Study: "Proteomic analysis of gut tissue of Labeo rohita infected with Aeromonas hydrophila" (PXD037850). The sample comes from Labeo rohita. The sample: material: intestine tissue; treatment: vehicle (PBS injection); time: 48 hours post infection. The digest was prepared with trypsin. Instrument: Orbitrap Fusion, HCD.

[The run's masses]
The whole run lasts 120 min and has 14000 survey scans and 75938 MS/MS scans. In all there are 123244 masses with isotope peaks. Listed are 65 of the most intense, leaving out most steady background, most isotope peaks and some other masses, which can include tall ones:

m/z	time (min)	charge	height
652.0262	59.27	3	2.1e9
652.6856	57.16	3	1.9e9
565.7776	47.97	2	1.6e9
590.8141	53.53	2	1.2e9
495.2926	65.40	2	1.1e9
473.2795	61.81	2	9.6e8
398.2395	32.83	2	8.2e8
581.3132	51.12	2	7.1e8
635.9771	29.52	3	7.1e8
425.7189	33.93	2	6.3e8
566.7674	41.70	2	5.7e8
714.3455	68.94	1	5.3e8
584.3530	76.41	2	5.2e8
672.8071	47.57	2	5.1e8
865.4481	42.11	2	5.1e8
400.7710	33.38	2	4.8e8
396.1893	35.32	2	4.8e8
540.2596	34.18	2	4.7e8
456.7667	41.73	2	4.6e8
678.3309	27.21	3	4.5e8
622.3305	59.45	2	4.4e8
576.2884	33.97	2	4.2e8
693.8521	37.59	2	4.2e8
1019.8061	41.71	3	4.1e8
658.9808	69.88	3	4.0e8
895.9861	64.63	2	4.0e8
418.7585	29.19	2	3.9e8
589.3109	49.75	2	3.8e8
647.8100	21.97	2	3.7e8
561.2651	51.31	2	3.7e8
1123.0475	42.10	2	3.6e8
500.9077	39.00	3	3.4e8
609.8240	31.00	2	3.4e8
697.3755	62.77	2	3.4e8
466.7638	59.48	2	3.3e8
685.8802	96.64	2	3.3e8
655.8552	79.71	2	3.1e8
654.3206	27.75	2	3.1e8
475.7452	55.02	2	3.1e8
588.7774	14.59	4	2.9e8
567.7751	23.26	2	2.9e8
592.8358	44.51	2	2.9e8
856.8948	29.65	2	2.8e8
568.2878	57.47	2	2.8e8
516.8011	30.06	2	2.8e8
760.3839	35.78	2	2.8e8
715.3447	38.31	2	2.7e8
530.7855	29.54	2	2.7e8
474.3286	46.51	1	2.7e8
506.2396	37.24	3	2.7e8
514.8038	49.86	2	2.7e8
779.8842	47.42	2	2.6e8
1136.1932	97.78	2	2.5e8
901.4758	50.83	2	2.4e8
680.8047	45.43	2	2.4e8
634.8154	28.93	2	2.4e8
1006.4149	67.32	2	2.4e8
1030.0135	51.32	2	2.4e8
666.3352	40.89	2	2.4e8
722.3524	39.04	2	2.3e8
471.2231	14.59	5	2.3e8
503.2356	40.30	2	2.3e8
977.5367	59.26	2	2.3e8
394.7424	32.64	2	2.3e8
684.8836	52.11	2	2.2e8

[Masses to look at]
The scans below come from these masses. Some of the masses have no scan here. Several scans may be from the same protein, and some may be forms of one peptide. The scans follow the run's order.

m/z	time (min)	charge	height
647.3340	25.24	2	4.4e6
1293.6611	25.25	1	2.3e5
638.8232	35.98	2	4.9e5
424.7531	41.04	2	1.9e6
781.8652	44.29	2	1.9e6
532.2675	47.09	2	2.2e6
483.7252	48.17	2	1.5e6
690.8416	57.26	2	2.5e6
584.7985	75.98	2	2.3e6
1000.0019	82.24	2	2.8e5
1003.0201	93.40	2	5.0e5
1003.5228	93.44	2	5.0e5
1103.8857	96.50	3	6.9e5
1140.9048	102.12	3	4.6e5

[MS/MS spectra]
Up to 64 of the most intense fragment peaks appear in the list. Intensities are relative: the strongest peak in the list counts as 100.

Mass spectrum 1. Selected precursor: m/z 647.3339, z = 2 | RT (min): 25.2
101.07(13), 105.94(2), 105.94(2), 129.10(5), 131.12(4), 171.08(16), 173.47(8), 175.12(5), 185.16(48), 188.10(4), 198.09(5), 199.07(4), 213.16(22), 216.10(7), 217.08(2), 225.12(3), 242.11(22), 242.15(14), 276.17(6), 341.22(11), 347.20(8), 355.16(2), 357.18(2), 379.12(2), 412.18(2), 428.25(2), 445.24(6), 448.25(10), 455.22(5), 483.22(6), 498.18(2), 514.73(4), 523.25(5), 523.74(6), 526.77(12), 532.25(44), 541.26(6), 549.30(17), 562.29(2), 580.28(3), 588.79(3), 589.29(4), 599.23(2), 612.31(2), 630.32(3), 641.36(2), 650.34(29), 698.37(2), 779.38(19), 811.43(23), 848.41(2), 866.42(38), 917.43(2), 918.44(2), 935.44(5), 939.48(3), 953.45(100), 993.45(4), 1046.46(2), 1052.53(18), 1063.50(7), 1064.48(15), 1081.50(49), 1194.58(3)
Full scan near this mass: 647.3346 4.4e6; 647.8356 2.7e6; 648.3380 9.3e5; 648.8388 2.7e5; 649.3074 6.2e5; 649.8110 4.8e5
Labelled peaks: 175.12 [y1], 276.17 [y2], 347.20 [y3], 448.25 [y4], 549.30 [y5], 650.34 [y6], 779.38 [y7], 866.42 [y8], 953.45 [y9], 1081.50 [y10], 541.26 [y10++], 1194.58 [y11], 213.16 [b2], 341.22 [b3], 428.25 [b4], 848.41 [y8-H2O], 935.44 [y9-H2O], 1063.50 [y10-H2O], 1064.48 [y10-NH3], 532.25 [y10-H2O++], 588.79 [y11-H2O++], 589.29 [y11-NH3++], 185.16 [a2], 188.10 [int QS-CO], 198.09 [int QS-H2O], 199.07 [int SE-H2O], 216.10 [int QS], 217.08 [int SE], 242.15 [int LQ], 101.07 [imm(Q)]
Proposed peptide: VLQSSETTTATR
P(correct): 99%
From: Plakophilin-3 (H4Q32_001537, A0ABQ8MIE4)

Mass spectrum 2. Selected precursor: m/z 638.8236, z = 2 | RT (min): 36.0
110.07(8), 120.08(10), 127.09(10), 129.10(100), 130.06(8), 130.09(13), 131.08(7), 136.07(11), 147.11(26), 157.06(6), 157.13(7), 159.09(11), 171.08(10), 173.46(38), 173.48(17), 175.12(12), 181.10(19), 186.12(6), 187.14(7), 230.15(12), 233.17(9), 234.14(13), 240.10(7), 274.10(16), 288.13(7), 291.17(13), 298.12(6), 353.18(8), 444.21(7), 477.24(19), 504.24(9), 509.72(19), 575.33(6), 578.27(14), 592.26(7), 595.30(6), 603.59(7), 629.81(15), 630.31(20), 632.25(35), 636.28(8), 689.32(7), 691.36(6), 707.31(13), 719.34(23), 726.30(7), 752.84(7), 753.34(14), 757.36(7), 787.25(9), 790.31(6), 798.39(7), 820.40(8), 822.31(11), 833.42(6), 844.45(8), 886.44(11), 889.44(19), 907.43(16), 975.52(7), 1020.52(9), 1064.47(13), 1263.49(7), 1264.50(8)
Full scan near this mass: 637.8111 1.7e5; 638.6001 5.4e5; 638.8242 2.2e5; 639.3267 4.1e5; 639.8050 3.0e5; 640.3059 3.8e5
Labelled peaks: 147.11 [y1], 578.27 [y6], 691.36 [y7], 820.40 [y8], 907.43 [y9], 1020.52 [y10], 129.10 [y1-H2O], 130.09 [y1-NH3], 240.10 [b2-NH3], 353.18 [b3-NH3], 629.81 [prec-H2O++], 630.31 [prec-NH3++]
Proposed peptide: QQLSELGSESAK
P(correct): 95%
From: Nipped-B protein (ROHU_023526, A0A498MPN9)
Apparently also in the isolation window: SADLGLSQSGGQR [z=2] - 175.12 [y1], 274.10 [b3], 444.21 [b5], 719.34 [y7], 889.44 [y9]

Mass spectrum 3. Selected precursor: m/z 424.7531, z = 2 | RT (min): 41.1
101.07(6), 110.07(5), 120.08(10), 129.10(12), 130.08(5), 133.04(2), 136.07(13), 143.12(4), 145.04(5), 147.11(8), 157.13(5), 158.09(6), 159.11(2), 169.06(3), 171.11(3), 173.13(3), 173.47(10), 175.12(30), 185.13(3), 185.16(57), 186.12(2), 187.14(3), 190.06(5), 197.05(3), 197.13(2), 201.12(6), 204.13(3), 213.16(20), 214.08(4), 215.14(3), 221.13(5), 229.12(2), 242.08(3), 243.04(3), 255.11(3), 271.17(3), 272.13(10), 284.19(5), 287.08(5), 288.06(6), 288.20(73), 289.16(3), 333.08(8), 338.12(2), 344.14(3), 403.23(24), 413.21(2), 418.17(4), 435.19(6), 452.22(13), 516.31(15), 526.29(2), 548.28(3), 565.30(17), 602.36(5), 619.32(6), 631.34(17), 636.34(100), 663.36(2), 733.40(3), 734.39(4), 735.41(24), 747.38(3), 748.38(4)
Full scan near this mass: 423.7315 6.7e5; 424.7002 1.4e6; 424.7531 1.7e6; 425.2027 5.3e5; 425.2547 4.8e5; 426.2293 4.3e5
Labelled peaks: 175.12 [y1], 289.16 [y2], 452.22 [y3], 565.30 [y4], 636.34 [y5], 735.41 [y6], 213.16 [b2], 284.19 [b3], 158.09 [y1-NH3], 272.13 [y2-NH3], 435.19 [y3-NH3], 548.28 [y4-NH3], 619.32 [y5-NH3], 185.16 [a2], 143.12 [int VA-CO], 157.13 [int AL-CO], 171.11 [int VA], 185.13 [int AL], 136.07 [imm(Y)]
Proposed peptide: IVALYNR
P(correct): 99%
From: Plakophilin-3 (H4Q32_001537, A0ABQ8MIE4)

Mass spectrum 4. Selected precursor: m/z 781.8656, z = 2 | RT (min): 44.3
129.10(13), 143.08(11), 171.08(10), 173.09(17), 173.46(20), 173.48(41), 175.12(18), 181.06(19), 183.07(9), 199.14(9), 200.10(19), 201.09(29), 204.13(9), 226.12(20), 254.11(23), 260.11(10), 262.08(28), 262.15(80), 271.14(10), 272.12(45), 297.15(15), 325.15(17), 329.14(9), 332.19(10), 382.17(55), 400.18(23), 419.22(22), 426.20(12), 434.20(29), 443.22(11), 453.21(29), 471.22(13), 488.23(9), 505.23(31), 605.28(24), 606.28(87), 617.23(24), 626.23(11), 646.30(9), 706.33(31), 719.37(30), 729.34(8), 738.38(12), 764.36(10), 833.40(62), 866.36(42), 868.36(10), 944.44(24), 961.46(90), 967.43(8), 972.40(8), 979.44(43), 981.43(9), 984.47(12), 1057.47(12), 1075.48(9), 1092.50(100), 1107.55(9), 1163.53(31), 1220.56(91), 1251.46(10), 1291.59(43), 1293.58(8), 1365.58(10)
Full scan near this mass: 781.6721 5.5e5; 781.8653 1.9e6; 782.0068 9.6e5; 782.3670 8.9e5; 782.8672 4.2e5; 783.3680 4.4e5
Labelled peaks: 175.12 [y1], 262.15 [y2], 434.20 [y4], 505.23 [y5], 606.28 [y6], 719.37 [y7], 833.40 [y8], 961.46 [y9], 1092.50 [y10], 1163.53 [y11], 1220.56 [y12], 1291.59 [y13], 646.30 [y13++], 201.09 [b2], 272.12 [b3], 400.18 [b5], 471.22 [b6], 944.44 [y9-NH3], 1075.48 [y10-NH3], 183.07 [b2-H2O], 254.11 [b3-H2O], 325.15 [b4-H2O], 382.17 [b5-H2O], 453.21 [b6-H2O], 173.09 [a2], 443.22 [a6], 143.08 [int AA], 200.10 [int AAG], 260.11 [int MQ], 271.14 [int AAAG]
Proposed peptide: EAAAGAMQNITAGDSR
P(correct): 99%
From: Plakophilin-3 (H4Q32_001537, A0ABQ8MIE4)

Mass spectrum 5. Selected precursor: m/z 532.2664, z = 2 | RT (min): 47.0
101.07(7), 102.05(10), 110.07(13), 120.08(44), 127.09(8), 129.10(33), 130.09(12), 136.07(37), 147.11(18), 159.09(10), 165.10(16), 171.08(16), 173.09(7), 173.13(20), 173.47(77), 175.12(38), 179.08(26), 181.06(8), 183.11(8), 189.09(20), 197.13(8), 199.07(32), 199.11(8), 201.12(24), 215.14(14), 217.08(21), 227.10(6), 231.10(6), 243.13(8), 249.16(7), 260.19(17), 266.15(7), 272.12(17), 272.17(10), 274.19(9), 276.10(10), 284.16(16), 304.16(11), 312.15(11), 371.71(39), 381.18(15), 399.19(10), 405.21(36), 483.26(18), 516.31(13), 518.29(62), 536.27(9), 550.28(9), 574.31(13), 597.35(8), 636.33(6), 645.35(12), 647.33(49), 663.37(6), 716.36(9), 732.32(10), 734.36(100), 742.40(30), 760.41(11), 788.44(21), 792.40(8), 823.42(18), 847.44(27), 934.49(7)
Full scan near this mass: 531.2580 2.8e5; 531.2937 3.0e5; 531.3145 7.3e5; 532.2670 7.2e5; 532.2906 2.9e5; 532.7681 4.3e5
Labelled peaks: 175.12 [y1], 304.16 [y2], 405.21 [y3], 518.29 [y4], 647.33 [y5], 734.36 [y6], 847.44 [y7], 217.08 [b2], 716.36 [y6-H2O], 199.07 [b2-H2O], 312.15 [b3-H2O], 399.19 [b4-H2O], 102.05 [a1], 189.09 [a2]
Proposed peptide: ESLSELTER
P(correct): 99%
From: Plakophilin-3 (H4Q32_001537, A0ABQ8MIE4)

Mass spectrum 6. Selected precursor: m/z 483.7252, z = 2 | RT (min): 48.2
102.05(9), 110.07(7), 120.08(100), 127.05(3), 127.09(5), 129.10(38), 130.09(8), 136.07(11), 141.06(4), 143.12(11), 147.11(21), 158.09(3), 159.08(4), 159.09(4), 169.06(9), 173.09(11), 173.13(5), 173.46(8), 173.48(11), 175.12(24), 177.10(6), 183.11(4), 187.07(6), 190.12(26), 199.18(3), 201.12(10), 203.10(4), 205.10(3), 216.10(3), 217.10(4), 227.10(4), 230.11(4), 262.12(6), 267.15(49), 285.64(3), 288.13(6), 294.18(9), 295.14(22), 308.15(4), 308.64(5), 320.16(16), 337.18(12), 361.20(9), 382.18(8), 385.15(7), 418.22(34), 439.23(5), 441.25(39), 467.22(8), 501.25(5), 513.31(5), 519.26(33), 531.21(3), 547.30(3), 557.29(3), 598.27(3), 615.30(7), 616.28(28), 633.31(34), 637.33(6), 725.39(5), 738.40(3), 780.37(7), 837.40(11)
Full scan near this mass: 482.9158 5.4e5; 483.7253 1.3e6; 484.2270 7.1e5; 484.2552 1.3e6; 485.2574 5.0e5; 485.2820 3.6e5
Labelled peaks: 175.12 [y1], 361.20 [y2], 418.22 [y3], 519.26 [y4], 633.31 [y5], 780.37 [y6], 837.40 [y7], 187.07 [b2], 158.09 [y1-NH3], 501.25 [y4-H2O], 615.30 [y5-H2O], 616.28 [y5-NH3], 308.15 [y5-H2O++], 308.64 [y5-NH3++], 382.18 [y6-NH3++], 169.06 [b2-H2O], 531.21 [b5-H2O], 102.05 [a1], 159.08 [a2], 177.10 [int GF-CO], 205.10 [int GF], 216.10 [int NT], 262.12 [int FN], 120.08 [imm(F)], 159.09 [imm(W)]
Proposed peptide: EGFNTGWR
P(correct): 99%
From: Plakophilin-3 (H4Q32_001537, A0ABQ8MIE4)

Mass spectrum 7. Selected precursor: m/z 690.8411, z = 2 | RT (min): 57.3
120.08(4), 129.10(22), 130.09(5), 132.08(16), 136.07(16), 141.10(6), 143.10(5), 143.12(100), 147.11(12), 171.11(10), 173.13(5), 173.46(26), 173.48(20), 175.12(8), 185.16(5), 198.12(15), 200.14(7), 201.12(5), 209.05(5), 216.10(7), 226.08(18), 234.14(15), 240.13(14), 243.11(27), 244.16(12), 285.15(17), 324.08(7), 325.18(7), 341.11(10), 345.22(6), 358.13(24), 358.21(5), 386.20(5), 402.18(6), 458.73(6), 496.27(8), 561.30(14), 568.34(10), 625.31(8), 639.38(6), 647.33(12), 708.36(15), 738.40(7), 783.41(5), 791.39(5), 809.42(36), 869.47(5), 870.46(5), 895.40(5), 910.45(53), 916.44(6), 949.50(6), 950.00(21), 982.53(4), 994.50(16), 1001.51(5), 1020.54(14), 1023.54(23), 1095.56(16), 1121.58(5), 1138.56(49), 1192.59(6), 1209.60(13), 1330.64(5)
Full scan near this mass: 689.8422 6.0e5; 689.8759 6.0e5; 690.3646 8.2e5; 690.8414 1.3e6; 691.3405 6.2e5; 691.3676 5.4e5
Labelled peaks: 175.12 [y1], 345.22 [y3], 561.30 [y5], 708.36 [y6], 809.42 [y7], 910.45 [y8], 1023.54 [y9], 1138.56 [y10], 243.11 [b2], 358.13 [b3], 791.39 [y7-H2O], 226.08 [b2-NH3], 341.11 [b3-NH3], 120.08 [imm(F)]
Proposed peptide: NQDLTTFSEVAR
P(correct): 99%
From: Plakophilin-3 (H4Q32_001537, A0ABQ8MIE4)

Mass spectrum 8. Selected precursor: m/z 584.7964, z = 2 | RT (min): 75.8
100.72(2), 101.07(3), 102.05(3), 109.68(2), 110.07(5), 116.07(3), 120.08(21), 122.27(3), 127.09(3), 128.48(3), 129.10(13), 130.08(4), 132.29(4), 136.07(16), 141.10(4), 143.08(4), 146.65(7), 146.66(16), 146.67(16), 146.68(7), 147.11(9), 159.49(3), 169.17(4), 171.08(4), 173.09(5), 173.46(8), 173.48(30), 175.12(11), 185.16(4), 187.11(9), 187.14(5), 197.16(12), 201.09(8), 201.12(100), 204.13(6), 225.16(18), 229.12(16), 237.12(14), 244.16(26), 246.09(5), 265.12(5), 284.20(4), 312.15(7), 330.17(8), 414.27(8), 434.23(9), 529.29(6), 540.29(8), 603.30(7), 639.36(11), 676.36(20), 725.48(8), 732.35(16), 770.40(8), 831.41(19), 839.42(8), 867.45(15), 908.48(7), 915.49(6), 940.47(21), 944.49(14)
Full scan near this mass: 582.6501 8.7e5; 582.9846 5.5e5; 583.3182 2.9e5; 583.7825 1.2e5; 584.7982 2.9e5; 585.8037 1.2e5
Labelled peaks: 147.11 [y1], 244.16 [y2], 414.27 [y4], 529.29 [y5], 676.36 [y6], 839.42 [y7], 940.47 [y8], 229.12 [b2], 330.17 [b3], 129.10 [y1-H2O], 130.08 [y1-NH3], 312.15 [b3-H2O], 201.12 [a2], 237.12 [int TY-CO], 265.12 [int TY], 120.08 [imm(F)], 136.07 [imm(Y)]
Proposed peptide: DITYFDGLPK
P(correct): 99%
From: Plakophilin-3 (H4Q32_001537, A0ABQ8MIE4)

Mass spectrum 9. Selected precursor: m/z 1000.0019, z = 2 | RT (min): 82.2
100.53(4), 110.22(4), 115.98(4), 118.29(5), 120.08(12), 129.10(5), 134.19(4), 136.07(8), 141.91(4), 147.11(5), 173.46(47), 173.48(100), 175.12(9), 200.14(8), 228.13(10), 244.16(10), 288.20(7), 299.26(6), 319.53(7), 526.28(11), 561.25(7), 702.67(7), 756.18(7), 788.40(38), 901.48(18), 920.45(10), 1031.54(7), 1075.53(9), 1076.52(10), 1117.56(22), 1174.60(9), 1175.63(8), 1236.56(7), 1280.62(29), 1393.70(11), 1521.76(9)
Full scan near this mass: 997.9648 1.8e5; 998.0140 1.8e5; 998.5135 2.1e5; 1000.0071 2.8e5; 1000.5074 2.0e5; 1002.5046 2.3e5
Labelled peaks: 175.12 [y1], 788.40 [y7], 901.48 [y8], 1117.56 [y10], 1280.62 [y11], 1393.70 [y12], 1521.76 [y13], 228.13 [b2], 200.14 [a2], 136.07 [imm(Y)]
Proposed peptide: NLSYQLYSEIPASVQMR
P(correct): 99%
From: Plakophilin-3 (H4Q32_001537, A0ABQ8MIE4)

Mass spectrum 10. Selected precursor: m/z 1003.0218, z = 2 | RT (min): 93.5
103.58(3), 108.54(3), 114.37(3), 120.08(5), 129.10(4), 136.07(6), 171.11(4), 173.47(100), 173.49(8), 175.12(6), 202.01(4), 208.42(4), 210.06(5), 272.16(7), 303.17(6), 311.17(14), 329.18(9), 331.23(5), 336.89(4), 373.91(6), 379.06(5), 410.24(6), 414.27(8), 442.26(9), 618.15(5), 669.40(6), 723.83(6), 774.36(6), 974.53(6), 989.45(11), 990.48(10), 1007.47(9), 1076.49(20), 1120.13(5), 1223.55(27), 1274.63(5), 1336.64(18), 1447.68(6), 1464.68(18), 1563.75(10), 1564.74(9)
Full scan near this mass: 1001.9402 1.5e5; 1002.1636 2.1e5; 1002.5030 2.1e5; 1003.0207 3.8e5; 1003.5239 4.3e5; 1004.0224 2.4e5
Labelled peaks: 175.12 [y1], 303.17 [y2], 989.45 [y8], 1076.49 [y9], 1223.55 [y10], 1336.64 [y11], 1464.68 [y12], 1563.75 [y13], 171.11 [b2], 329.18 [b4], 442.26 [b5], 669.40 [b7], 1447.68 [y12-NH3], 311.17 [b4-H2O], 414.27 [a5], 272.16 [int ISA], 120.08 [imm(F)]
Proposed peptide: GISALVQLFSSENQEVQR
P(correct): 99%
From: Plakophilin-3 (H4Q32_001537, A0ABQ8MIE4)

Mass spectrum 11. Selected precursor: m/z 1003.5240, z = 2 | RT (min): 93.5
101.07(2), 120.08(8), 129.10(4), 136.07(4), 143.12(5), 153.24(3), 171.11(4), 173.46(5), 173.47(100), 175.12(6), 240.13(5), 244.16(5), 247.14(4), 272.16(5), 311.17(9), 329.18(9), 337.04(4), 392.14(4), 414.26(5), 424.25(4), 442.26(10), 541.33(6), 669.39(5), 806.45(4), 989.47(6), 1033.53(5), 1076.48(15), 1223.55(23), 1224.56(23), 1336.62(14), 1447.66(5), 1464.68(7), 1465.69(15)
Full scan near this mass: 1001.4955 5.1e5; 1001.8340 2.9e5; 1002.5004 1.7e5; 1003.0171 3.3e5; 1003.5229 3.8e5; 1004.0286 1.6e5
Labelled peaks: 175.12 [y1], 989.47 [y8], 1076.48 [y9], 1223.55 [y10], 1336.62 [y11], 1464.68 [y12], 171.11 [b2], 329.18 [b4], 442.26 [b5], 541.33 [b6], 669.39 [b7], 1447.66 [y12-NH3], 240.13 [b3-H2O], 311.17 [b4-H2O], 424.25 [b5-H2O], 143.12 [a2], 272.16 [int ISA], 101.07 [imm(Q)], 120.08 [imm(F)], 1224.56 [y10 13C], 1465.69 [y12 13C]
Proposed peptide: GISALVQLFSSENQEVQR at M+1
P(correct): 99%
From: Plakophilin-3 (H4Q32_001537, A0ABQ8MIE4)

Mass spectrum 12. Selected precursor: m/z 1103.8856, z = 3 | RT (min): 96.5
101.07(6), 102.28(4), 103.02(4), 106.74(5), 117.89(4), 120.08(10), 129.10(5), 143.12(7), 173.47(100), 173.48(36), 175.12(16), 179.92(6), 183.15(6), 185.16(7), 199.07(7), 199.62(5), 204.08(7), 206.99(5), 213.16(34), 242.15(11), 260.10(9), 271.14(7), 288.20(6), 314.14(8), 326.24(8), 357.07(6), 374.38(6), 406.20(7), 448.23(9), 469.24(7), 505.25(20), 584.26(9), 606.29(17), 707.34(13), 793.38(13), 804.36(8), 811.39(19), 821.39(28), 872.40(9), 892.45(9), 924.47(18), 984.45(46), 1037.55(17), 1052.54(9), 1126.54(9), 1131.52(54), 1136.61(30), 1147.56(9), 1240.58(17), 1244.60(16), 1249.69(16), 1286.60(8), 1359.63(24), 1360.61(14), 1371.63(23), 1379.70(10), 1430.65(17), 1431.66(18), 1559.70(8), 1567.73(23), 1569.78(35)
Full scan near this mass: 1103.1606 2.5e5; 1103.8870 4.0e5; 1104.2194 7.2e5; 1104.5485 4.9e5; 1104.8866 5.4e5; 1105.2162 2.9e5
Labelled peaks: 175.12 [y1], 288.20 [y2], 448.23 [y3], 505.25 [y4], 606.29 [y5], 707.34 [y6], 821.39 [y7], 984.45 [y8], 1131.52 [y9], 1244.60 [y10], 1359.63 [y11], 1430.65 [y12], 1559.70 [y13], 213.16 [b2], 326.24 [b3], 1037.55 [b12], 1136.61 [b13], 1249.69 [b14], 804.36 [y7-NH3], 185.16 [a2], 242.15 [int IQ], 101.07 [imm(Q)], 120.08 [imm(F)], 1431.66 [y12 13C]
Proposed peptide: VLLPLSGGGDAGVIQQSASEADIFYNTTGC(cam)LR
P(correct): 99%
From: Plakophilin-3 (H4Q32_001537, A0ABQ8MIE4)

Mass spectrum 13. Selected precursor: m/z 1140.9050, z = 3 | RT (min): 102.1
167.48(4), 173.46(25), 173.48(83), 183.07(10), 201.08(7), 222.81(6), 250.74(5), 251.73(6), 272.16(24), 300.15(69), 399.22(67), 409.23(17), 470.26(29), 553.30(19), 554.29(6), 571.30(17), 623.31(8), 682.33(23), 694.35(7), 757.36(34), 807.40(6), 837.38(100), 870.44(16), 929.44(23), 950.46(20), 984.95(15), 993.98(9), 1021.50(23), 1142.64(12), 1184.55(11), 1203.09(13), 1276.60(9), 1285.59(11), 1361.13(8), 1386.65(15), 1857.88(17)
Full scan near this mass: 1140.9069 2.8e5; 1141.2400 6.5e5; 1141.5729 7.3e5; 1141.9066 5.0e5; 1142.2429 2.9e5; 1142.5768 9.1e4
Labelled peaks: 409.23 [y3], 837.38 [y7], 950.46 [y8], 1021.50 [y9], 1184.55 [y10], 1285.59 [y11], 1386.65 [y12], 1857.88 [y17], 929.44 [y17++], 201.08 [b2], 300.15 [b3], 399.22 [b4], 470.26 [b5], 571.30 [b6], 757.36 [b8], 870.44 [b9], 984.95 [y18-NH3++], 183.07 [b2-H2O], 553.30 [b6-H2O], 682.33 [b7-H2O], 272.16 [a3]
Proposed peptide: (ac)-SAVVATEGLFFSALQPSTSVTTYAIPTDDHPR
P(correct): 90%
From: Plakophilin-3 (H4Q32_001537, A0ABQ8MIE4)

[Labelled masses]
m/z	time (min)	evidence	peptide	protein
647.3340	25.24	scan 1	VLQSSETTTATR	Plakophilin-3 (A0ABQ8MIE4)
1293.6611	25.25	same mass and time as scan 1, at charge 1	VLQSSETTTATR	Plakophilin-3 (A0ABQ8MIE4)
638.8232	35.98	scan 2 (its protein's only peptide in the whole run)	QQLSELGSESAK	Nipped-B protein (A0A498MPN9) (rests on one peptide)
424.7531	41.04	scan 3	IVALYNR	Plakophilin-3 (A0ABQ8MIE4)
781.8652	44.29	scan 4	EAAAGAMQNITAGDSR	Plakophilin-3 (A0ABQ8MIE4)
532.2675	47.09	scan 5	ESLSELTER	Plakophilin-3 (A0ABQ8MIE4)
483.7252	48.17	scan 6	EGFNTGWR	Plakophilin-3 (A0ABQ8MIE4)
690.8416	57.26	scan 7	NQDLTTFSEVAR	Plakophilin-3 (A0ABQ8MIE4)
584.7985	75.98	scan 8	DITYFDGLPK	Plakophilin-3 (A0ABQ8MIE4)
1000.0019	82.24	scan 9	NLSYQLYSEIPASVQMR	Plakophilin-3 (A0ABQ8MIE4)
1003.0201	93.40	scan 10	GISALVQLFSSENQEVQR	Plakophilin-3 (A0ABQ8MIE4)
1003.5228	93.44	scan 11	GISALVQLFSSENQEVQR at M+1	Plakophilin-3 (A0ABQ8MIE4)
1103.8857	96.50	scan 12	VLLPLSGGGDAGVIQQSASEADIFYNTTGC(cam)LR	Plakophilin-3 (A0ABQ8MIE4)
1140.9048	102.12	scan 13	(ac)-SAVVATEGLFFSALQPSTSVTTYAIPTDDHPR	Plakophilin-3 (A0ABQ8MIE4)

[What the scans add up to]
- Scans 1, 3, 4, 5, 6, 7, 8, 9, 10, 11, 12 and 13: 11 peptides of Plakophilin-3 (H4Q32_001537, A0ABQ8MIE4). These scans cover residues 2-33, 186-193, 336-353, 417-457, 507-523, 553-564, 577-611 and 708-717 of its 770 residues.